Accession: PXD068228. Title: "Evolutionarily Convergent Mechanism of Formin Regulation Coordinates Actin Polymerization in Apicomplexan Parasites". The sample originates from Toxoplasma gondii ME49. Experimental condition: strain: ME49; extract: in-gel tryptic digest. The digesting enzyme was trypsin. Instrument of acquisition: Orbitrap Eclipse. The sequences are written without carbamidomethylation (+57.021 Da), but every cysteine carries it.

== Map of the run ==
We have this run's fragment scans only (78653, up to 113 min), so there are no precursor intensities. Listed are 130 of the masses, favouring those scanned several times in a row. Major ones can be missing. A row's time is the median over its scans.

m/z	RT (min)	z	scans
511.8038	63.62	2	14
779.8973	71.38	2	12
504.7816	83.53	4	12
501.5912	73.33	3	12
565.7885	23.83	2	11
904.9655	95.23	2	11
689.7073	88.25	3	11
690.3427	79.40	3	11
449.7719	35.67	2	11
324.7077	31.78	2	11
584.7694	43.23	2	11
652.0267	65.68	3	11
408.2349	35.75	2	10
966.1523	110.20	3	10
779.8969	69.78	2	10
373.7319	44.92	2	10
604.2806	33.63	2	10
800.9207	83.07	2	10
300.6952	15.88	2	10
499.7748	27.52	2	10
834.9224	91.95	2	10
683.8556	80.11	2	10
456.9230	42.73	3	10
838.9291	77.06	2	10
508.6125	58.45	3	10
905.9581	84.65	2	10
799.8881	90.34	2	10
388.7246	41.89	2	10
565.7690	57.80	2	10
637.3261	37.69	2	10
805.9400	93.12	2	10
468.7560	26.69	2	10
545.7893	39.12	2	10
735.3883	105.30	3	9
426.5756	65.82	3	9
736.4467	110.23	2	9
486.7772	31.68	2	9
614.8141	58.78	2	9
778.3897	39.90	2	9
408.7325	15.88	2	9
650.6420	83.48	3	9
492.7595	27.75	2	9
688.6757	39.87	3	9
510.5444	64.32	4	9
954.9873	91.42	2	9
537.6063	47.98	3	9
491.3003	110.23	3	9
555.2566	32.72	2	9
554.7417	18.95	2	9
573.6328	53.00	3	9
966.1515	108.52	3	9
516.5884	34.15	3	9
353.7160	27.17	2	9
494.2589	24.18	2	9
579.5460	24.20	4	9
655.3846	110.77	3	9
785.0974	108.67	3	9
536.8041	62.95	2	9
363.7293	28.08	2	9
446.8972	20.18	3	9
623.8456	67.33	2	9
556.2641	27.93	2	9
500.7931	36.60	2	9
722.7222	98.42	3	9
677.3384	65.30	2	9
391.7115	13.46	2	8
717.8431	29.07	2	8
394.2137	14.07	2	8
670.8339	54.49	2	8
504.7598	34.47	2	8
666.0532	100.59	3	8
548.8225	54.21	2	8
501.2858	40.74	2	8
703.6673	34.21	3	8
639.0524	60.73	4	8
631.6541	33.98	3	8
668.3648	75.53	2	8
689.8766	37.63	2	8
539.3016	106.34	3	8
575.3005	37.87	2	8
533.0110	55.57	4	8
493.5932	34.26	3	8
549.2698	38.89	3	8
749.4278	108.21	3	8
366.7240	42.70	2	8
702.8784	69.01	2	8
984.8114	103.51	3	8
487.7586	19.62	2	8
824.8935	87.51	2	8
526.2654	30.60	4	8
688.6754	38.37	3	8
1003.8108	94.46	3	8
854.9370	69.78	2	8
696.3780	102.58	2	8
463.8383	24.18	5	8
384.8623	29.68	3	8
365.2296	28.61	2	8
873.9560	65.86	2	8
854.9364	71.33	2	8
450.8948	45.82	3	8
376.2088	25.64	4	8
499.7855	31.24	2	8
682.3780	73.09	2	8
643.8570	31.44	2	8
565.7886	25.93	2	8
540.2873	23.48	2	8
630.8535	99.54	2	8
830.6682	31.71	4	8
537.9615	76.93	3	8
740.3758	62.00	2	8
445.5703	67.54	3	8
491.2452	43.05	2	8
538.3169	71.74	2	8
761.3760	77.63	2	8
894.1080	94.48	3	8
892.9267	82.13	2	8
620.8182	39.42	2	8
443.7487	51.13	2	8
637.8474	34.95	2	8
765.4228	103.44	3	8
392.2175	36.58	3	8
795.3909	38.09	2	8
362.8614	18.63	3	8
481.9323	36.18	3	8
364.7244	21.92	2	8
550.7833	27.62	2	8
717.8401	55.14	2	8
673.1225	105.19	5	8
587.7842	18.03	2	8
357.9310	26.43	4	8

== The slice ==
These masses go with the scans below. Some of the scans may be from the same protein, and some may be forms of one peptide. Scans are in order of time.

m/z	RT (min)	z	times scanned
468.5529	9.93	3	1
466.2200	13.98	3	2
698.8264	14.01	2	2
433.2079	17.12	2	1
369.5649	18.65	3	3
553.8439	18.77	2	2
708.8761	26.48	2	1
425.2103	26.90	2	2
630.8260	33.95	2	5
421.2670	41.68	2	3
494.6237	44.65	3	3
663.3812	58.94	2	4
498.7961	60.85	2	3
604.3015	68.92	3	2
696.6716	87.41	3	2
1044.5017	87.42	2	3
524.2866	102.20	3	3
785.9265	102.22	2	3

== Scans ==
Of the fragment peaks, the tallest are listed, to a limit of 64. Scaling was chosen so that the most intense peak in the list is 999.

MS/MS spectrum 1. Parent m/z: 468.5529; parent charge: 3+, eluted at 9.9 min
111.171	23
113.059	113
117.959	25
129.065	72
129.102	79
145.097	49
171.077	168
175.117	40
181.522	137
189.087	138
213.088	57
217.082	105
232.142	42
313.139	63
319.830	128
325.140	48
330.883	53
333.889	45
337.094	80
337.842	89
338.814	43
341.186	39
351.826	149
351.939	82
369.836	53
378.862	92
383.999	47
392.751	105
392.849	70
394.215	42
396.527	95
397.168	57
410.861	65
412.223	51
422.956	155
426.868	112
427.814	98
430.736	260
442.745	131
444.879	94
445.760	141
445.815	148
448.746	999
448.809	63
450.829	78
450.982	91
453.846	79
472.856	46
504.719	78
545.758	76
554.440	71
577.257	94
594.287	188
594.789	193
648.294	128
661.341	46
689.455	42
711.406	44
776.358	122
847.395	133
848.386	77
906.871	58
Peak labels: 175.12 [y1 +R], 232.14 [y2 +G], 577.26 [y5 +SEE], 648.29 [y6 +A], 776.36 [y7 +Q], 847.40 [y8 +A], 545.76 [y10^2+ +DK], 594.29 [y11^2+ +P], 396.53 [y11^3+], 217.08 [b2 +TD], 189.09 [a2], 594.79 [y11^2+ M+1]
Best match: TDPDKAQASEEGR (prob. 99%)
Source protein: Transmembrane protein (TGRH88_045940, A0A7J6K0G5)

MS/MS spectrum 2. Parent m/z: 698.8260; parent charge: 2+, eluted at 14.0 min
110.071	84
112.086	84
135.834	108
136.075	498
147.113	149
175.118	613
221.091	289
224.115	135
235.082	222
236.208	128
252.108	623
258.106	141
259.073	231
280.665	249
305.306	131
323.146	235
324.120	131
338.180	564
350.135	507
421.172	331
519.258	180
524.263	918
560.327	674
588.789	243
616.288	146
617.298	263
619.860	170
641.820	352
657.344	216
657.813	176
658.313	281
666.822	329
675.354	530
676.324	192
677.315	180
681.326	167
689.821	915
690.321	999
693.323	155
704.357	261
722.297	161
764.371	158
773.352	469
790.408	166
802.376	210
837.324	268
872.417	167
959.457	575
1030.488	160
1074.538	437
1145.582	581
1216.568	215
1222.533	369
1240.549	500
Peak labels: 175.12 [y1 +R], 560.33 [y4 +TQR], 675.35 [y5 +D], 524.26 [y9^2+], 588.79 [y10^2+ +E], 617.30 [y11^2+ +G], 221.09 [b2 +YG], 350.14 [b3 +E], 421.17 [b4 +A], 722.30 [b7 +SVD], 837.32 [b8 +D], 1222.53 [b11 +TQR], 657.34 [y5-18], 773.35 [y6-17], 872.42 [y7-17], 959.46 [y8-17], 1030.49 [y9-17], 1216.57 [y11-17], 689.82 [precursor-18^2+], 690.32 [precursor-17^2+], 112.09 [imm(R-17)], 136.08 [imm(Y)]
Best match: YGEASVDDTQRR (prob. 99%)
Source protein: Transmembrane protein (TGRH88_045940, A0A7J6K0G5)

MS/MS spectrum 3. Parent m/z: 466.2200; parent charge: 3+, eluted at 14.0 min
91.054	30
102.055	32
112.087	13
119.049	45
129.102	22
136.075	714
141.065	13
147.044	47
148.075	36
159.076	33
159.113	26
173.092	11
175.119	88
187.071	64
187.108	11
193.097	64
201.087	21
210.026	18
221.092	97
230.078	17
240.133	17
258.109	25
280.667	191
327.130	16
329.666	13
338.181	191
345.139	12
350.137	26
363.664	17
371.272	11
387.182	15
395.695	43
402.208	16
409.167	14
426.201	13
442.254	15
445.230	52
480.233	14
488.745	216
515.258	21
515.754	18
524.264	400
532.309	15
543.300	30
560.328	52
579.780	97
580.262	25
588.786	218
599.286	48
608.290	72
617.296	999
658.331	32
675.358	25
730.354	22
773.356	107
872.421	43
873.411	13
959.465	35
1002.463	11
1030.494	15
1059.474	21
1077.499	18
Same neutral mass as scan 2, in a different charge state and at about the same time. The peaks in common include that scan's b2, b3, y1, y4, y5, y9^2+, y10^2+ and y11^2+.
Peak labels: 175.12 [y1 +R], 560.33 [y4 +TQR], 280.67 [y4^2+], 675.36 [y5 +D], 338.18 [y5^2+], 395.70 [y6^2+ +D], 445.23 [y7^2+ +V], 488.75 [y8^2+ +S], 524.26 [y9^2+ +A], 588.79 [y10^2+ +E], 617.30 [y11^2+ +G], 221.09 [b2 +YG], 350.14 [b3 +E], 442.25 [y3-17], 543.30 [y4-17], 658.33 [y5-17], 329.67 [y5-17^2+], 773.36 [y6-17], 387.18 [y6-17^2+], 872.42 [y7-17], 959.47 [y8-17], 480.23 [y8-17^2+], 1030.49 [y9-17], 515.26 [y9-18^2+], 515.75 [y9-17^2+], 579.78 [y10-18^2+], 608.29 [y11-18^2+], 193.10 [a2], 141.07 [internal AS-18], 159.08 [internal AS], 159.11 [internal SV-28], 173.09 [internal EA-28], 187.07 [internal GE], 187.11 [internal SV], 201.09 [internal EA], 258.11 [internal GEA], 327.13 [internal DTQ-18], 345.14 [internal DTQ], 102.06 [imm(E)], 112.09 [imm(R-17)], 136.08 [imm(Y)]
Best match: YGEASVDDTQRR (prob. 99%)
Source protein: Transmembrane protein (TGRH88_045940, A0A7J6K0G5)

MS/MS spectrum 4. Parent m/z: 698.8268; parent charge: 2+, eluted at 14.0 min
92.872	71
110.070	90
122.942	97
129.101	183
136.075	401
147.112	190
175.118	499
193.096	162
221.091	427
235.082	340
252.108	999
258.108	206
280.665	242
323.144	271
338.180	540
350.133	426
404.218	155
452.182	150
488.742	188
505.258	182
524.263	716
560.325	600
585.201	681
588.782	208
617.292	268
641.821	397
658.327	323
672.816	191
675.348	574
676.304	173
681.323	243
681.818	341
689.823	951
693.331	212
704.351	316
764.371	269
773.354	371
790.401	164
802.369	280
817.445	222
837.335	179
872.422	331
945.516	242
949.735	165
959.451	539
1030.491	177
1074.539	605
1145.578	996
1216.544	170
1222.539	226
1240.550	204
Same neutral mass as scan 3, in a different charge state and at about the same time. Recurring here: that scan's b3, y1, y4, y5, y8^2+, y9^2+, y10^2+ and y11^2+.
Peak labels: 175.12 [y1 +R], 560.33 [y4 +TQR], 675.35 [y5 +D], 488.74 [y8^2+ +SVD], 524.26 [y9^2+ +A], 588.78 [y10^2+ +E], 617.29 [y11^2+ +G], 221.09 [b2 +YG], 350.13 [b3 +E], 1222.54 [b11], 658.33 [y5-17], 773.35 [y6-17], 872.42 [y7-17], 959.45 [y8-17], 1030.49 [y9-17], 1216.54 [y11-17], 193.10 [a2], 689.82 [precursor-18^2+], 258.11 [internal GEA], 136.08 [imm(Y)]
Best match: YGEASVDDTQRR (prob. 99%)
Source protein: Transmembrane protein (TGRH88_045940, A0A7J6K0G5)

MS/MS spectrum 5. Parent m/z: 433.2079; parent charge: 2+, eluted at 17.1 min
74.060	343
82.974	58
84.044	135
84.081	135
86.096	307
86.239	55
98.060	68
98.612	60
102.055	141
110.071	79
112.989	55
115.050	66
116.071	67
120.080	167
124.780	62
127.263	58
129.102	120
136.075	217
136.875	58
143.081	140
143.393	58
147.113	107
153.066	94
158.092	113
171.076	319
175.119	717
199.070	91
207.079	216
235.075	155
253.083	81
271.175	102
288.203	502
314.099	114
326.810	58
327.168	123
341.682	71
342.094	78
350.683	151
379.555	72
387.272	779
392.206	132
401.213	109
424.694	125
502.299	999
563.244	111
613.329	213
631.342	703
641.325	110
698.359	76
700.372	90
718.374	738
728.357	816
Peak labels: 175.12 [y1 +R], 288.20 [y2 +L], 387.27 [y3 +V], 502.30 [y4 +D], 631.34 [y5 +E], 718.37 [y6 +S], 235.08 [b2 +M(+15.99)S], 158.09 [y1-17], 271.18 [y2-17], 613.33 [y5-18], 350.68 [y6-18^2+], 171.08 [b2-64], 207.08 [a2], 424.69 [precursor-17^2+], 84.04 [imm(E-18)], 86.10 [imm(L/I)], 102.06 [imm(E)]
Best match: M(+15.99)SEDVLR (prob. 99%)
Source protein: Transmembrane protein (TGRH88_045940, A0A7J6K0G5)

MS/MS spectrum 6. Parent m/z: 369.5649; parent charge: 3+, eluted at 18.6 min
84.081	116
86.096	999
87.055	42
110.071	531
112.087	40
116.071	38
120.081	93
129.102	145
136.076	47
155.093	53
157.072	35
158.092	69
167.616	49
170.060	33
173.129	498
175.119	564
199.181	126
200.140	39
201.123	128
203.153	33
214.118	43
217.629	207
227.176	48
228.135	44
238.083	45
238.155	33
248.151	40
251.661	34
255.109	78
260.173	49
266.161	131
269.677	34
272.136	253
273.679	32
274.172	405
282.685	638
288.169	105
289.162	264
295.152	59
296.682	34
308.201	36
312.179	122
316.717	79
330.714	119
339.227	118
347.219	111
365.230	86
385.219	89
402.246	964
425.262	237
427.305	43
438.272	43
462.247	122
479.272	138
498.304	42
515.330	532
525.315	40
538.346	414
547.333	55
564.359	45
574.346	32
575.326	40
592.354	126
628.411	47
Peak labels: 175.12 [y1 +R], 289.16 [y2 +N], 402.25 [y3 +I], 515.33 [y4 +L], 628.41 [y5 +I], 266.16 [b2 +HK], 365.23 [b3 +V], 479.27 [b4 +N], 592.35 [b5 +I], 296.68 [b5^2+], 158.09 [y1-17], 272.14 [y2-17], 385.22 [y3-17], 498.30 [y4-17], 248.15 [b2-18], 347.22 [b3-18], 462.25 [b4-17], 574.35 [b5-18], 575.33 [b5-17], 288.17 [b5-17^2+], 564.36 [a5], 199.18 [internal IL-28], 200.14 [internal NI-28], 214.12 [internal VN], 227.18 [internal IL], 228.14 [internal NI], 84.08 [imm(K-17)], 86.10 [imm(L/I)], 87.06 [imm(N)], 110.07 [imm(H)], 112.09 [imm(R-17)]
Best match: HKVNILINR (prob. 99%)
Source protein: Transmembrane protein (TGRH88_045940, A0A7J6K0G5)

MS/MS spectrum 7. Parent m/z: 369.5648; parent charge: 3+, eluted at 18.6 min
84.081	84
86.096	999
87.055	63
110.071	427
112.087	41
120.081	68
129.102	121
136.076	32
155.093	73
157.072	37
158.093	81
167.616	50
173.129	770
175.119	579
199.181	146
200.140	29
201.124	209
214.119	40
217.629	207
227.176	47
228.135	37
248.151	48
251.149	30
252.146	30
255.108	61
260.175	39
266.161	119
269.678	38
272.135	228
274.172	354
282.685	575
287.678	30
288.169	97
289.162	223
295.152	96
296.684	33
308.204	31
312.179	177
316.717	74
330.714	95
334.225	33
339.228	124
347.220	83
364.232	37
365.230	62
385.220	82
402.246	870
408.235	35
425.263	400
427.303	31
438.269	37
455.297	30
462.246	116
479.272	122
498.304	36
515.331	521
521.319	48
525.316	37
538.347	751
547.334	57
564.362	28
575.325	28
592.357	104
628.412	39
The same precursor as scan 6 and at about the same time. The peaks in common include scan 6's b4, b5, b5^2+, y1, y2, y3, y4 and y5.
Peak labels: 175.12 [y1 +R], 289.16 [y2 +N], 402.25 [y3 +I], 515.33 [y4 +L], 628.41 [y5 +I], 266.16 [b2 +HK], 365.23 [b3 +V], 479.27 [b4 +N], 592.36 [b5 +I], 296.68 [b5^2+], 158.09 [y1-17], 272.14 [y2-17], 385.22 [y3-17], 498.30 [y4-17], 248.15 [b2-18], 347.22 [b3-18], 462.25 [b4-17], 575.33 [b5-17], 287.68 [b5-18^2+], 288.17 [b5-17^2+], 564.36 [a5], 199.18 [internal IL-28], 200.14 [internal NI-28], 214.12 [internal VN], 227.18 [internal IL], 228.14 [internal NI], 455.30 [internal KVNI], 84.08 [imm(K-17)], 86.10 [imm(L/I)], 87.06 [imm(N)], 110.07 [imm(H)], 112.09 [imm(R-17)]
Best match: HKVNILINR (prob. 99%)
Source protein: Transmembrane protein (TGRH88_045940, A0A7J6K0G5)

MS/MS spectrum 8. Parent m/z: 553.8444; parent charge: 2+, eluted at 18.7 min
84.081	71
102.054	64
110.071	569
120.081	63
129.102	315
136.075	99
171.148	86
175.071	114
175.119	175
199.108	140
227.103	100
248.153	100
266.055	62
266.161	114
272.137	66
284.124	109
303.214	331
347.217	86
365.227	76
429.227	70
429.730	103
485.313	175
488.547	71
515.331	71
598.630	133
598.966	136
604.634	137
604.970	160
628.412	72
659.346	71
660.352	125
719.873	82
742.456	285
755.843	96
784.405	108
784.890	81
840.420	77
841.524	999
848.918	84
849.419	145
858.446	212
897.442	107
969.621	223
The same neutral mass as scan 6, at another charge and at about the same time. Recurring here: scan 6's b2, b3, y1, y4 and y5.
Peak labels: 175.12 [y1 +R], 515.33 [y4 +LIN], 628.41 [y5 +I], 742.46 [y6 +N], 841.52 [y7 +V], 969.62 [y8 +K], 485.31 [y8^2+], 266.16 [b2 +HK], 365.23 [b3 +V], 272.14 [y2-17], 248.15 [b2-18], 347.22 [b3-18], 84.08 [imm(K-17)], 110.07 [imm(H)]
Best match: HKVNILINR (prob. 99%)
Source protein: Transmembrane protein (TGRH88_045940, A0A7J6K0G5)

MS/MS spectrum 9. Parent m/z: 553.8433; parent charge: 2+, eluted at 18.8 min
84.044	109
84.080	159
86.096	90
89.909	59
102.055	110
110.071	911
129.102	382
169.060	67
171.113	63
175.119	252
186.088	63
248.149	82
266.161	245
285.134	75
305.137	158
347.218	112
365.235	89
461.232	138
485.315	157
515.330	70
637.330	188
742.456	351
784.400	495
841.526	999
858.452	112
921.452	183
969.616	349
The same neutral mass as scan 7, in a different charge state and at about the same time. The peaks in common include scan 7's b2, y1 and y4.
Peak labels: 175.12 [y1 +R], 515.33 [y4 +LIN], 742.46 [y6 +NI], 841.53 [y7 +V], 969.62 [y8 +K], 485.32 [y8^2+], 266.16 [b2 +HK], 248.15 [b2-18], 347.22 [b3-18], 84.08 [imm(K-17)], 86.10 [imm(L/I)], 110.07 [imm(H)]
Best match: HKVNILINR (prob. 99%)
Source protein: Transmembrane protein (TGRH88_045940, A0A7J6K0G5)

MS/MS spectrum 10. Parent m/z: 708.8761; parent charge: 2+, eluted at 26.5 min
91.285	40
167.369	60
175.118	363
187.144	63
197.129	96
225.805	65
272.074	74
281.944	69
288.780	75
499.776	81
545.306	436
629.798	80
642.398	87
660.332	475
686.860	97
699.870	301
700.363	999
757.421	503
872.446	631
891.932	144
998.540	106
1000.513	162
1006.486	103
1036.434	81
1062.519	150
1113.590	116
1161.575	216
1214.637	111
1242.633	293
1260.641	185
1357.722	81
Peak labels: 175.12 [y1 +R], 545.31 [y4 +QLE], 660.33 [y5 +D], 1062.52 [y9], 1161.58 [y10 +V], 1260.64 [y11 +V], 642.40 [b6], 757.42 [b7 +D], 872.45 [b8 +D], 1000.51 [b9 +Q], 1113.59 [b10 +L], 1242.63 [b11 +E], 1214.64 [a11], 699.87 [precursor-18^2+], 700.36 [precursor-17^2+]
Best match: RVVSTVDDQLER (prob. 99%)
Source protein: Transmembrane protein (TGRH88_045940, A0A7J6K0G5)

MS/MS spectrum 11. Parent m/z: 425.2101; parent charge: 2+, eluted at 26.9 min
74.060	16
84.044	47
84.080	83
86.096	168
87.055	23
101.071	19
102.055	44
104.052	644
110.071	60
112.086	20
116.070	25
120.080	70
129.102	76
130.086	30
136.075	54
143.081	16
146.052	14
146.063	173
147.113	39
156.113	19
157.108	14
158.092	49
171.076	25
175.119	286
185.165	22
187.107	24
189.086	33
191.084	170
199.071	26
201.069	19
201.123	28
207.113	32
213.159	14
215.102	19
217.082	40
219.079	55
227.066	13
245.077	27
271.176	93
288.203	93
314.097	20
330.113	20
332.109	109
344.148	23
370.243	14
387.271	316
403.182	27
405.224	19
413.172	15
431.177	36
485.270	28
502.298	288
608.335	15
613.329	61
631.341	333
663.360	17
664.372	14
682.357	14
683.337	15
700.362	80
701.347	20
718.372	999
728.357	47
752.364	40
Against scan 5, this peptide measures about 16.00 Da lighter. Shared peaks include that scan's y1, y2, y3, y4, y5 and y6. Shifted by that mass: scan 5's b2 to 219.08.
Peak labels: 175.12 [y1 +R], 288.20 [y2 +L], 387.27 [y3 +V], 502.30 [y4 +D], 631.34 [y5 +E], 718.37 [y6 +S], 219.08 [b2 +MS], 157.11 [y1-18], 158.09 [y1-17], 271.18 [y2-17], 370.24 [y3-17], 485.27 [y4-17], 613.33 [y5-18], 700.36 [y6-18], 701.35 [y6-17], 201.07 [b2-18], 330.11 [b3-18], 191.08 [a2], 185.17 [internal VL-28], 187.11 [internal DV-28], 189.09 [internal SE-28], 199.07 [internal SE-18], 213.16 [internal VL], 215.10 [internal DV], 217.08 [internal SE], 227.07 [internal ED-18], 245.08 [internal ED], 314.10 [internal SED-18], 332.11 [internal SED], 344.15 [internal EDV], 431.18 [internal SEDV], 84.04 [imm(E-18)], 86.10 [imm(L/I)], 102.06 [imm(E)], 104.05 [imm(M)], 112.09 [imm(R-17)]
Best match: MSEDVLR (prob. 99%)
Source protein: Transmembrane protein (TGRH88_045940, A0A7J6K0G5)

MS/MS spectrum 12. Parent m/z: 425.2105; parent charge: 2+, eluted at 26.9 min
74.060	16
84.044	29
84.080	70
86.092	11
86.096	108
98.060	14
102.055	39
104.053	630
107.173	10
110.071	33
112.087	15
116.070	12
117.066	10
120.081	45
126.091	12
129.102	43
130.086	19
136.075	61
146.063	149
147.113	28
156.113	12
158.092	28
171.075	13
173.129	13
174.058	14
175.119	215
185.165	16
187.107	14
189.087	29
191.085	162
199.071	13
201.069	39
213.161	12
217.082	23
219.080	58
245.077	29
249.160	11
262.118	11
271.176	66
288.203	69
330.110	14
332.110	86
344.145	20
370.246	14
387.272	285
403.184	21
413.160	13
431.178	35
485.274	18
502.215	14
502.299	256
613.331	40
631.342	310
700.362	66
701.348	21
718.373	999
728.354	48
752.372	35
The same precursor as scan 11 and at about the same time. Recurring here: that scan's b2, y1, y2, y3, y4, y5 and y6.
Peak labels: 175.12 [y1 +R], 288.20 [y2 +L], 387.27 [y3 +V], 502.30 [y4 +D], 631.34 [y5 +E], 718.37 [y6 +S], 219.08 [b2 +MS], 158.09 [y1-17], 271.18 [y2-17], 370.25 [y3-17], 485.27 [y4-17], 613.33 [y5-18], 700.36 [y6-18], 701.35 [y6-17], 201.07 [b2-18], 330.11 [b3-18], 191.09 [a2], 185.17 [internal VL-28], 189.09 [internal SE-28], 199.07 [internal SE-18], 213.16 [internal VL], 217.08 [internal SE], 245.08 [internal ED], 332.11 [internal SED], 344.15 [internal EDV], 431.18 [internal SEDV], 84.04 [imm(E-18)], 86.10 [imm(L/I)], 102.06 [imm(E)], 104.05 [imm(M)], 112.09 [imm(R-17)]
Best match: MSEDVLR (prob. 99%)
Source protein: Transmembrane protein (TGRH88_045940, A0A7J6K0G5)

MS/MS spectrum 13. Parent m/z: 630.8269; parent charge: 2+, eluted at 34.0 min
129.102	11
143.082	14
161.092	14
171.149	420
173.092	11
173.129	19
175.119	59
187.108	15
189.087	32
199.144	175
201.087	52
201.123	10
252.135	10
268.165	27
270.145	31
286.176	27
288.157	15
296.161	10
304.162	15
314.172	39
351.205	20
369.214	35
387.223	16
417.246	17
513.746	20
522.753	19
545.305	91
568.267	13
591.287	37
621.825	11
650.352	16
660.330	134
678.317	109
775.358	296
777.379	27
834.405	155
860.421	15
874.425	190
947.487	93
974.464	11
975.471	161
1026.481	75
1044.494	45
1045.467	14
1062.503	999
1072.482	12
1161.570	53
Relative to scan 10, this peptide measures about 156.10 Da lighter. The peaks in common include that scan's y1, y4, y5, y9 and y10.
Peak labels: 175.12 [y1 +R], 304.16 [y2 +E], 417.25 [y3 +L], 545.31 [y4 +Q], 660.33 [y5 +D], 775.36 [y6 +D], 874.43 [y7 +V], 975.47 [y8 +T], 1062.50 [y9 +S], 1161.57 [y10 +V], 199.14 [b2 +VV], 286.18 [b3 +S], 387.22 [b4 +T], 1044.49 [y9-18], 522.75 [y9-18^2+], 268.17 [b3-18], 369.21 [b4-18], 171.15 [a2], 621.83 [precursor-18^2+], 161.09 [internal ST-28], 173.13 [internal TV-28], 187.11 [internal VS], 189.09 [internal ST], 201.12 [internal TV], 270.15 [internal VST-18], 288.16 [internal VST]
Best match: VVSTVDDQLER (prob. 99%)
Source protein: Transmembrane protein (TGRH88_045940, A0A7J6K0G5)
Further peaks fit a co-eluting peptide: EAILGVSGGSSQR, 2+, precursor 630.83. Ions: 201.09 [b2], 314.17 [b3], 591.29 [y6], 678.32 [y7], 834.41 [y9], 947.49 [y10]

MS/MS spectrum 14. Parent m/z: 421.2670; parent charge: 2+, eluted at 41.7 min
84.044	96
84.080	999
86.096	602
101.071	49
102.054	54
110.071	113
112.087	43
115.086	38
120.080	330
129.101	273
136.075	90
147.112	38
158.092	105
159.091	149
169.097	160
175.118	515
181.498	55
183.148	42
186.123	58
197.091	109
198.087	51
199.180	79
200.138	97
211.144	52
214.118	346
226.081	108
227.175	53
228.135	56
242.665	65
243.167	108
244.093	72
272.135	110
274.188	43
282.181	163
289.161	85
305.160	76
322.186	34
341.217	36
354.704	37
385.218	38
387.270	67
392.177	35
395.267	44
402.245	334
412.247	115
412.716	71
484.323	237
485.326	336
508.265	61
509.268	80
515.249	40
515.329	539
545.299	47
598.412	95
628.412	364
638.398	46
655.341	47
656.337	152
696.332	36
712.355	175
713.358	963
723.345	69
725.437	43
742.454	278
Against scan 9, the neutral mass is about 265.15 Da lighter. Recurring here: scan 9's y1, y4 and y6.
Peak labels: 175.12 [y1 +R], 289.16 [y2 +N], 402.25 [y3 +I], 515.33 [y4 +L], 628.41 [y5 +I], 742.45 [y6 +N], 214.12 [b2 +VN], 158.09 [y1-17], 272.14 [y2-17], 385.22 [y3-17], 197.09 [b2-17], 186.12 [a2], 341.22 [internal NIL], 86.10 [imm(L/I)], 112.09 [imm(R-17)]
Best match: VNILINR (prob. 99%)
Source protein: Transmembrane protein (TGRH88_045940, A0A7J6K0G5)

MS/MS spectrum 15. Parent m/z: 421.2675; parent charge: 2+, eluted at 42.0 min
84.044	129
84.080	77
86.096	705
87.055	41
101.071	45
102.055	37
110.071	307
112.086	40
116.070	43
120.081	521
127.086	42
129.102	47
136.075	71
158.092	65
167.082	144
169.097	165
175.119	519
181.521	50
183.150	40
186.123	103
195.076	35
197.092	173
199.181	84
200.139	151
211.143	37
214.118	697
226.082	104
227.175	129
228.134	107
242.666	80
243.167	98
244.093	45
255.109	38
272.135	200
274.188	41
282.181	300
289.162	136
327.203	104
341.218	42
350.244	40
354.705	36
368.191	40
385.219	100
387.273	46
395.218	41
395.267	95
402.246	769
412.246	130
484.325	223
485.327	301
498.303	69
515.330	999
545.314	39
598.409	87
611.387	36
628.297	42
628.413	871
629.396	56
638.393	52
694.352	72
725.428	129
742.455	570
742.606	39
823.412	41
The same precursor as scan 14 and at about the same time. Recurring here: that scan's b2, y1, y2, y3, y4, y5 and y6.
Peak labels: 175.12 [y1 +R], 289.16 [y2 +N], 402.25 [y3 +I], 515.33 [y4 +L], 628.41 [y5 +I], 742.46 [y6 +N], 214.12 [b2 +VN], 327.20 [b3 +I], 158.09 [y1-17], 272.14 [y2-17], 385.22 [y3-17], 498.30 [y4-17], 611.39 [y5-17], 725.43 [y6-17], 197.09 [b2-17], 186.12 [a2], 199.18 [internal IL-28], 200.14 [internal NI-28], 227.18 [internal IL], 228.13 [internal NI], 341.22 [internal NIL], 86.10 [imm(L/I)], 87.06 [imm(N)], 112.09 [imm(R-17)]
Best match: VNILINR (prob. 99%)
Source protein: Transmembrane protein (TGRH88_045940, A0A7J6K0G5)

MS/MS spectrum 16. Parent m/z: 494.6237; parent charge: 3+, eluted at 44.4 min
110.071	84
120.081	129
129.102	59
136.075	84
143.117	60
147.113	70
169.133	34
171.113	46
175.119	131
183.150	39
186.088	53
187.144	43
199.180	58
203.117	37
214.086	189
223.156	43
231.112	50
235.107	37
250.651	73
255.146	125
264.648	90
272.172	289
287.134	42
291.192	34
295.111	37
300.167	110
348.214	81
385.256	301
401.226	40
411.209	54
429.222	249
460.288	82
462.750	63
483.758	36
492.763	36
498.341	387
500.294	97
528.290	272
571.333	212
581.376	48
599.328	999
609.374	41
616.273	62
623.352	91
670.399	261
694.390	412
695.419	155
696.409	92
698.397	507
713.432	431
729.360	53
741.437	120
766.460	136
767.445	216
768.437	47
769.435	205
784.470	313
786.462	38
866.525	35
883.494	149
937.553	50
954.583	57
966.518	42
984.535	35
Peak labels: 175.12 [y1 +R], 272.17 [y2 +P], 385.26 [y3 +I], 498.34 [y4 +I], 713.43 [y6 +NT], 784.47 [y7 +A], 954.58 [y9 +AV], 429.22 [b4], 528.29 [b5 +V], 264.65 [b5^2+], 599.33 [b6 +A], 300.17 [b6^2+], 698.40 [b7 +V], 769.44 [b8 +A], 492.76 [b10^2+ +NT], 255.15 [y2-17], 581.38 [y5-18], 291.19 [y5-18^2+], 695.42 [y6-18], 696.41 [y6-17], 348.21 [y6-18^2+], 766.46 [y7-18], 767.45 [y7-17], 937.55 [y9-17], 411.21 [b4-18], 966.52 [b10-18], 483.76 [b10-18^2+], 401.23 [a4], 500.29 [a5], 571.33 [a6], 670.40 [a7], 741.44 [precursor^2+], 143.12 [internal VA-28], 171.11 [internal VA], 186.09 [internal AN], 287.13 [internal ANT]
Best match: RANSVAVANTIIPR (prob. 99%)
Source protein: Transmembrane protein (TGRH88_045940, A0A7J6K0G5)

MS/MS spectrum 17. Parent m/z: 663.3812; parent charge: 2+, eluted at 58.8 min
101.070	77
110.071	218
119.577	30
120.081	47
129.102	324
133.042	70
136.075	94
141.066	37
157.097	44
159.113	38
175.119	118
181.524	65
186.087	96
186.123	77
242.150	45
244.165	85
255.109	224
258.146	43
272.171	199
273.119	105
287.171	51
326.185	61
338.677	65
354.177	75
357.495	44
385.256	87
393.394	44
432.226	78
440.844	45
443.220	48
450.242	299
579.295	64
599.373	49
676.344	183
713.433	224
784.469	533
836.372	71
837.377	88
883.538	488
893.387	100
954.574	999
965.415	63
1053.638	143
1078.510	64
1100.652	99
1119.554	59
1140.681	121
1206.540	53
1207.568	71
Against scan 16, the neutral mass is about 156.10 Da lighter. The peaks in common include scan 16's y1, y2, y3, y6, y7 and y9. Moved by the same mass: scan 16's b4 to 273.12 (b3 here), b6 to 443.22 (b5 here).
Peak labels: 175.12 [y1 +R], 272.17 [y2 +P], 385.26 [y3 +I], 713.43 [y6 +NTI], 784.47 [y7 +A], 883.54 [y8 +V], 954.57 [y9 +A], 1053.64 [y10 +V], 1140.68 [y11 +S], 186.09 [b2 +AN], 273.12 [b3 +S], 443.22 [b5 +VA], 255.11 [b3-18], 354.18 [b4-18], 242.15 [internal AVA], 258.15 [internal SVA]
Best match: ANSVAVANTIIPR (prob. 99%)
Source protein: Transmembrane protein (TGRH88_045940, A0A7J6K0G5)
Further peaks fit a co-eluting peptide: TGKYPQGGSCHTCGSIYHLQIECPEFQR, 5+, precursor 662.90. Ions: 287.17 [b3], 676.34 [y5], 836.37 [y6], 965.42 [y7]

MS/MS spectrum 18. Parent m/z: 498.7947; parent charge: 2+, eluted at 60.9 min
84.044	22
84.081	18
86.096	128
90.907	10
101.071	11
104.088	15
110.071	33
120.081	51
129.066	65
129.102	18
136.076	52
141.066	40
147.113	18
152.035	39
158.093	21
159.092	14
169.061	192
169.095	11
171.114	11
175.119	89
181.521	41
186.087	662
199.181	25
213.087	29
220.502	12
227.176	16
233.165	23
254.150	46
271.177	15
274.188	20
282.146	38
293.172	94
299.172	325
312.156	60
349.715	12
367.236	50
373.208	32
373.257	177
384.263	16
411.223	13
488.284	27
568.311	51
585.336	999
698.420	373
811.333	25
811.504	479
Peak labels: 175.12 [y1 +R], 274.19 [y2 +V], 373.26 [y3 +V], 488.28 [y4 +D], 585.34 [y5 +P], 293.17 [y5^2+], 698.42 [y6 +L], 349.72 [y6^2+], 811.50 [y7 +L], 186.09 [b2 +GQ], 299.17 [b3 +L], 568.31 [y5-17], 169.06 [b2-17], 282.15 [b3-17], 158.09 [a2], 271.18 [a3], 199.18 [internal LL-28], 213.09 [internal PD], 227.18 [internal LL], 312.16 [internal PDV], 411.22 [internal PDVV], 84.04 [imm(Q-17)], 86.10 [imm(L/I)], 101.07 [imm(Q)]
Best match: GQLLPDVVR (prob. 99%)
Source protein: Transmembrane protein (TGRH88_045940, A0A7J6K0G5)

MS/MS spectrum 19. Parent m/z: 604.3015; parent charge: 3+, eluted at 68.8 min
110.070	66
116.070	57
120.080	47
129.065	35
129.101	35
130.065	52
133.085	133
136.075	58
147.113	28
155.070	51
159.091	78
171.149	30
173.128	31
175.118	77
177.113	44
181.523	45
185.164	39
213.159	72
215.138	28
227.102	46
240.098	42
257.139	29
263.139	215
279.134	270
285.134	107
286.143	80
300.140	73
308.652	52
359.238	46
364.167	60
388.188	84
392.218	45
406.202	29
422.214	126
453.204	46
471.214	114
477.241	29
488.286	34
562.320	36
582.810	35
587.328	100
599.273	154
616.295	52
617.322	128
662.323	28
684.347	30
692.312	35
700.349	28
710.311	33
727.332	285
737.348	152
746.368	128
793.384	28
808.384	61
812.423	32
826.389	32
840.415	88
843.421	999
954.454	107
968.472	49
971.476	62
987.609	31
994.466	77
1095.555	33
Peak labels: 175.12 [y1 +R], 359.24 [y3 +AL], 488.29 [y4 +E], 617.32 [y5 +E], 746.37 [y6 +E], 843.42 [y7 +P], 422.21 [y7^2+], 971.48 [y8 +Q], 285.13 [b2 +HF], 471.21 [b3 +W], 599.27 [b4 +Q], 300.14 [b4^2+], 727.33 [b5 +Q], 364.17 [b5^2+], 840.42 [b6 +L], 968.47 [b7 +Q], 826.39 [y7-17], 954.45 [y8-17], 477.24 [y8-18^2+], 453.20 [b3-18], 227.10 [b3-18^2+], 710.31 [b5-17], 257.14 [a2], 812.42 [a6], 110.07 [imm(H)], 120.08 [imm(F)], 159.09 [imm(W)]
Best match: HFWQQLQPEEEALR (prob. 99%)
Source protein: Transmembrane protein (TGRH88_045940, A0A7J6K0G5)

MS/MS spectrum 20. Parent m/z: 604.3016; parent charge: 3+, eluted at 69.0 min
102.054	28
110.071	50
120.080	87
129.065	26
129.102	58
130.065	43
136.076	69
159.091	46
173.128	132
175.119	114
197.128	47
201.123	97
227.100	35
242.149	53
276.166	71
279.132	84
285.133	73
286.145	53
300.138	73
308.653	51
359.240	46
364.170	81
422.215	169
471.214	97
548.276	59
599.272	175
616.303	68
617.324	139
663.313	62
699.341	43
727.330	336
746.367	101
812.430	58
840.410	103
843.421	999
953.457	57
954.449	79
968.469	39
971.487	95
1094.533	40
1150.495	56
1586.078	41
The same precursor as scan 19 and at about the same time. The peaks in common include scan 19's b7, y1, y3, y5, y6, y7, y7^2+ and y8.
Peak labels: 175.12 [y1 +R], 359.24 [y3 +AL], 617.32 [y5 +EE], 746.37 [y6 +E], 843.42 [y7 +P], 422.22 [y7^2+], 971.49 [y8 +Q], 285.13 [b2 +HF], 471.21 [b3 +W], 599.27 [b4 +Q], 300.14 [b4^2+], 727.33 [b5 +Q], 364.17 [b5^2+], 840.41 [b6 +L], 968.47 [b7 +Q], 953.46 [y8-18], 954.45 [y8-17], 227.10 [internal PE], 242.15 [internal QL], 102.05 [imm(E)], 110.07 [imm(H)], 120.08 [imm(F)], 159.09 [imm(W)]
Best match: HFWQQLQPEEEALR (prob. 99%)
Source protein: Transmembrane protein (TGRH88_045940, A0A7J6K0G5)

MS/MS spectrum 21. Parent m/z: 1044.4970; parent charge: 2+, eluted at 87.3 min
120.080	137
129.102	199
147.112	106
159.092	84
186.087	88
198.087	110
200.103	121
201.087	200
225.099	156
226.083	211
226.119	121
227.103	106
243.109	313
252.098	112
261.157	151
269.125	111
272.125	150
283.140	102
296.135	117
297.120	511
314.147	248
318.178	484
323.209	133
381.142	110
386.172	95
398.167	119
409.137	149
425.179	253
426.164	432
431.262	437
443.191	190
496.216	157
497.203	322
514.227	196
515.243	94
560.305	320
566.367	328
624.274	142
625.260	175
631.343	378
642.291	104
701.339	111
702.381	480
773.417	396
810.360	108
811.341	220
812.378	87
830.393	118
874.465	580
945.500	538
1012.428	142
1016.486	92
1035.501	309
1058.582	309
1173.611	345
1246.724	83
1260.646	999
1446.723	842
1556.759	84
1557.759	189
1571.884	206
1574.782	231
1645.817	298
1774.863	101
Peak labels: 147.11 [y1 +K], 261.16 [y2 +N], 318.18 [y3 +G], 431.26 [y4 +I], 560.31 [y5 +E], 631.34 [y6 +A], 702.38 [y7 +A], 773.42 [y8 +A], 874.47 [y9 +T], 945.50 [y10 +A], 1058.58 [y11 +L], 1173.61 [y12 +D], 1260.65 [y13 +S], 1446.72 [y14 +W], 1574.78 [y15 +Q], 1645.82 [y16 +A], 1774.86 [y17 +E], 243.11 [b2 +QN], 314.15 [b3 +A], 443.19 [b4 +E], 514.23 [b5 +A], 642.29 [b6 +Q], 129.10 [y1-18], 1557.76 [y15-17], 225.10 [b2-18], 226.08 [b2-17], 296.14 [b3-18], 297.12 [b3-17], 425.18 [b4-18], 426.16 [b4-17], 496.22 [b5-18], 497.20 [b5-17], 624.27 [b6-18], 625.26 [b6-17], 810.36 [b7-18], 811.34 [b7-17], 1035.50 [precursor-18^2+], 186.09 [internal NA], 200.10 [internal AQ], 201.09 [internal AE], 272.13 [internal AEA], 159.09 [imm(W)]
Best match: QNAEAQWSDLATAAAEIGNK (prob. 90%)
Source protein: Transmembrane protein (TGRH88_045940, A0A7J6K0G5)

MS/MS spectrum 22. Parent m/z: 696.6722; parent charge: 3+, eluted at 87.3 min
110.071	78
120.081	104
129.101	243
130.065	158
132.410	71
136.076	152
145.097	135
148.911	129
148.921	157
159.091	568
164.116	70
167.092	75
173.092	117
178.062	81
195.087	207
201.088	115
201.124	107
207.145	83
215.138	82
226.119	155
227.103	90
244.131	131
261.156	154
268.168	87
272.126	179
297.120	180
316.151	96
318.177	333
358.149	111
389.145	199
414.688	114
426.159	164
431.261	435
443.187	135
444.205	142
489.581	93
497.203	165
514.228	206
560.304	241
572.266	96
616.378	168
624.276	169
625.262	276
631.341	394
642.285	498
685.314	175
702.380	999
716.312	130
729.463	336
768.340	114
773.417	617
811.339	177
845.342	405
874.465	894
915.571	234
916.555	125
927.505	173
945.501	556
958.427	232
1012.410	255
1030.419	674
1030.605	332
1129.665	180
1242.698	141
The same neutral mass as scan 21, at another charge and at about the same time. Shared peaks include that scan's y3, y4, y5, y6, y7, y8, y9 and y10.
Peak labels: 261.16 [y2 +NK], 318.18 [y3 +G], 431.26 [y4 +I], 560.30 [y5 +E], 631.34 [y6 +A], 702.38 [y7 +A], 773.42 [y8 +A], 874.47 [y9 +T], 945.50 [y10 +A], 443.19 [b4], 514.23 [b5 +A], 642.29 [b6 +Q], 1030.42 [b9 +WSD], 129.10 [y1-18], 244.13 [y2-17], 297.12 [b3-17], 426.16 [b4-17], 497.20 [b5-17], 624.28 [b6-18], 625.26 [b6-17], 811.34 [b7-17], 1012.41 [b9-18], 145.10 [internal AT-28], 173.09 [internal AT], 201.09 [internal AE], 272.13 [internal AEA], 316.15 [internal SDL], 389.15 [internal WSD], 159.09 [imm(W)]
Best match: QNAEAQWSDLATAAAEIGNK (prob. 99%)
Source protein: Transmembrane protein (TGRH88_045940, A0A7J6K0G5)

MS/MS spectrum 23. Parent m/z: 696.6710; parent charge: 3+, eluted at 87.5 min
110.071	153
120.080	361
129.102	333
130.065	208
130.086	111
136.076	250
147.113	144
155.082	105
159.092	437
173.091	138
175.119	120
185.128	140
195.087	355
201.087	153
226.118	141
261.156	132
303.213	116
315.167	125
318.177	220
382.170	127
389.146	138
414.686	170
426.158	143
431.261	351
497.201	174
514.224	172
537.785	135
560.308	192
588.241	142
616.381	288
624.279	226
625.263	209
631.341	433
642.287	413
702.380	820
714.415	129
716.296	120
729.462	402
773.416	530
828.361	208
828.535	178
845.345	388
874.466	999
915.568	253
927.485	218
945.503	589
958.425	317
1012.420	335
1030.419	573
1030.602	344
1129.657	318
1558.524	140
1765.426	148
The same precursor as scan 22 and at about the same time. Shared peaks include that scan's y3, y4, y5, y6, y7, y8, y9 and y10.
Peak labels: 147.11 [y1 +K], 261.16 [y2 +N], 318.18 [y3 +G], 431.26 [y4 +I], 560.31 [y5 +E], 631.34 [y6 +A], 702.38 [y7 +A], 773.42 [y8 +A], 874.47 [y9 +T], 945.50 [y10 +A], 514.22 [b5], 642.29 [b6 +Q], 828.36 [b7 +W], 1030.42 [b9 +SD], 129.10 [y1-18], 130.09 [y1-17], 927.49 [y10-18], 426.16 [b4-17], 497.20 [b5-17], 624.28 [b6-18], 625.26 [b6-17], 1012.42 [b9-18], 155.08 [internal AT-18], 173.09 [internal AT], 185.13 [internal LA], 201.09 [internal AE], 315.17 [internal ATAA], 389.15 [internal WSD], 159.09 [imm(W)]
Best match: QNAEAQWSDLATAAAEIGNK (prob. 99%)
Source protein: Transmembrane protein (TGRH88_045940, A0A7J6K0G5)

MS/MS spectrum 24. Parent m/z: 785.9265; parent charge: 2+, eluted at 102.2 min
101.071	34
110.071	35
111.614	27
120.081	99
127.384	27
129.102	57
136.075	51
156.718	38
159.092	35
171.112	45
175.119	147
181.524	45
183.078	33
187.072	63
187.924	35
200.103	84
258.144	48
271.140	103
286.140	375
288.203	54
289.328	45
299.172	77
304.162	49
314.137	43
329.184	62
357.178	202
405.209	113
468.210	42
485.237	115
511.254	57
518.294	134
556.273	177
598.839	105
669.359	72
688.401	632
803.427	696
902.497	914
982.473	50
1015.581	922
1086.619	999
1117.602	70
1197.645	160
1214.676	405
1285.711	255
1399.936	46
Peak labels: 175.12 [y1 +R], 304.16 [y2 +E], 405.21 [y3 +T], 518.29 [y4 +L], 688.40 [y6 +GL], 803.43 [y7 +D], 902.50 [y8 +V], 1015.58 [y9 +L], 1086.62 [y10 +A], 1214.68 [y11 +Q], 1285.71 [y12 +A], 187.07 [b2 +AD], 286.14 [b3 +V], 357.18 [b4 +A], 485.24 [b5 +Q], 556.27 [b6 +A], 669.36 [b7 +L], 1197.65 [y11-17], 598.84 [y11-18^2+], 468.21 [b5-17], 258.14 [a3], 329.18 [a4], 171.11 [internal VA], 200.10 [internal AQ], 271.14 [internal AQA], 299.17 [internal VAQ], 101.07 [imm(Q)]
Best match: ADVAQALVDGLLTER (prob. 99%)
Source protein: Transmembrane protein (TGRH88_045940, A0A7J6K0G5)

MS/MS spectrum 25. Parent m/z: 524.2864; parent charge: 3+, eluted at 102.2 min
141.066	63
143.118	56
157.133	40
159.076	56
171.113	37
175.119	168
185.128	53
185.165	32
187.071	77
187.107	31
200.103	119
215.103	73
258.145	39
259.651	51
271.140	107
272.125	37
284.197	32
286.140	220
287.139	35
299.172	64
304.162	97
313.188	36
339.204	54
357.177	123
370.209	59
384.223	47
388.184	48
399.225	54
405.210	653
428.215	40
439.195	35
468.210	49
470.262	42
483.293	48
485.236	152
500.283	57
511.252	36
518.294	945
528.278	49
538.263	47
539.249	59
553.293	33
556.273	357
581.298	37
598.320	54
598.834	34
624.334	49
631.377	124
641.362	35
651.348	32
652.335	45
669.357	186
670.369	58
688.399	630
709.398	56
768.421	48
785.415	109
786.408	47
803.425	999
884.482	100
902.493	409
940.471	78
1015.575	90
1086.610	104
The same neutral mass as scan 24, in a different charge state and at about the same time. Shared peaks include scan 24's y2, y3, y4, y6, y7, y8, y9 and y10.
Peak labels: 175.12 [y1 +R], 304.16 [y2 +E], 405.21 [y3 +T], 518.29 [y4 +L], 259.65 [y4^2+], 631.38 [y5 +L], 688.40 [y6 +G], 803.43 [y7 +D], 902.49 [y8 +V], 1015.58 [y9 +L], 1086.61 [y10 +A], 187.07 [b2 +AD], 286.14 [b3 +V], 357.18 [b4 +A], 485.24 [b5 +Q], 556.27 [b6 +A], 669.36 [b7 +L], 768.42 [b8 +V], 940.47 [b10 +DG], 287.14 [y2-17], 388.18 [y3-17], 500.28 [y4-18], 785.42 [y7-18], 884.48 [y8-18], 598.83 [y11-18^2+], 468.21 [b5-17], 538.26 [b6-18], 539.25 [b6-17], 651.35 [b7-18], 652.34 [b7-17], 159.08 [a2], 258.15 [a3], 528.28 [a6], 641.36 [a7], 143.12 [internal VA-28], 157.13 [internal AL-28], 171.11 [internal VA], 185.13 [internal AL], 187.11 [internal DV-28], 200.10 [internal AQ], 215.10 [internal DV], 271.14 [internal AQA], 272.13 [internal VDG], 284.20 [internal ALV], 299.17 [internal VAQ], 313.19 [internal QAL], 370.21 [internal VAQA], 384.22 [internal AQAL], 399.23 [internal ALVD]
Best match: ADVAQALVDGLLTER (prob. 99%)
Source protein: Transmembrane protein (TGRH88_045940, A0A7J6K0G5)

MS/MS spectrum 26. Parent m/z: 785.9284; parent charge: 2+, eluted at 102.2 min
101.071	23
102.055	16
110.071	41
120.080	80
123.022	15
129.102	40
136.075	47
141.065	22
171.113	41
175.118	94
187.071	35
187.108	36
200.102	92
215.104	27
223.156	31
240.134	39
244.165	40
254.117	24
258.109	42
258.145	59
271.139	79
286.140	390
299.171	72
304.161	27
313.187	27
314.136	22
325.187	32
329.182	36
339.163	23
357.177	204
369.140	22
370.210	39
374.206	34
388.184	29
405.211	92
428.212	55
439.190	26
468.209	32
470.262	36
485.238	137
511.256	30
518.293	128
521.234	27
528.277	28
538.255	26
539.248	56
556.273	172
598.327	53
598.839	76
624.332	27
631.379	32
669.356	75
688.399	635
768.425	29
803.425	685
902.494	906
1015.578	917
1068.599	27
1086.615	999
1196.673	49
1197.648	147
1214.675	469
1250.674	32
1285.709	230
The same precursor as scan 24 and at about the same time. Recurring here: scan 24's y4, y6, y7, y8, y9, y10, y11 and y12.
Peak labels: 175.12 [y1 +R], 304.16 [y2 +E], 405.21 [y3 +T], 518.29 [y4 +L], 631.38 [y5 +L], 688.40 [y6 +G], 803.43 [y7 +D], 902.49 [y8 +V], 1015.58 [y9 +L], 1086.62 [y10 +A], 1214.68 [y11 +Q], 1285.71 [y12 +A], 187.07 [b2 +AD], 286.14 [b3 +V], 357.18 [b4 +A], 485.24 [b5 +Q], 556.27 [b6 +A], 669.36 [b7 +L], 768.43 [b8 +V], 388.18 [y3-17], 1068.60 [y10-18], 1196.67 [y11-18], 1197.65 [y11-17], 598.84 [y11-18^2+], 339.16 [b4-18], 468.21 [b5-17], 539.25 [b6-17], 258.15 [a3], 329.18 [a4], 528.28 [a6], 171.11 [internal VA], 187.11 [internal DV-28], 200.10 [internal AQ], 215.10 [internal DV], 271.14 [internal AQA], 299.17 [internal VAQ], 313.19 [internal QAL], 370.21 [internal VAQA], 101.07 [imm(Q)], 102.06 [imm(E)]
Best match: ADVAQALVDGLLTER (prob. 99%)
Source protein: Transmembrane protein (TGRH88_045940, A0A7J6K0G5)

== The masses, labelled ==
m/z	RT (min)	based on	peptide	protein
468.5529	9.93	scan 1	TDPDKAQASEEGR	Transmembrane protein (A0A7J6K0G5)
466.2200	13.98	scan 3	YGEASVDDTQRR	Transmembrane protein (A0A7J6K0G5)
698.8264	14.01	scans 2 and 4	YGEASVDDTQRR	Transmembrane protein (A0A7J6K0G5)
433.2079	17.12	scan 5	M(+15.99)SEDVLR	Transmembrane protein (A0A7J6K0G5)
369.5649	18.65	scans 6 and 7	HKVNILINR	Transmembrane protein (A0A7J6K0G5)
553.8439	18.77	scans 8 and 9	HKVNILINR	Transmembrane protein (A0A7J6K0G5)
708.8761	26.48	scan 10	RVVSTVDDQLER	Transmembrane protein (A0A7J6K0G5)
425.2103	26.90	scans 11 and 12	MSEDVLR	Transmembrane protein (A0A7J6K0G5)
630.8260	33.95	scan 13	VVSTVDDQLER	Transmembrane protein (A0A7J6K0G5)
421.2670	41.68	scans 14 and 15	VNILINR	Transmembrane protein (A0A7J6K0G5)
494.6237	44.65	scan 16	RANSVAVANTIIPR	Transmembrane protein (A0A7J6K0G5)
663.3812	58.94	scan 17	ANSVAVANTIIPR	Transmembrane protein (A0A7J6K0G5)
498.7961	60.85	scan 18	GQLLPDVVR	Transmembrane protein (A0A7J6K0G5)
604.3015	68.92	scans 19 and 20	HFWQQLQPEEEALR	Transmembrane protein (A0A7J6K0G5)
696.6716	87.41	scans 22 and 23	QNAEAQWSDLATAAAEIGNK	Transmembrane protein (A0A7J6K0G5)
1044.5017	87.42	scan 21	QNAEAQWSDLATAAAEIGNK	Transmembrane protein (A0A7J6K0G5)
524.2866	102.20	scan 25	ADVAQALVDGLLTER	Transmembrane protein (A0A7J6K0G5)
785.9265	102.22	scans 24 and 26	ADVAQALVDGLLTER	Transmembrane protein (A0A7J6K0G5)

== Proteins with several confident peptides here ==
- Scans 1, 2, 3, 4, 5, 6, 7, 8, 9, 10, 11, 12, 13, 14, 15, 16, 17, 18, 19, 20, 21, 22, 23, 24, 25 and 26: 13 peptides of Transmembrane protein (TGRH88_045940, A0A7J6K0G5). These scans cover residues 67-92, 160-183, 219-238, 247-259, 265-287, 317-328 and 363-369 of its 378 residues.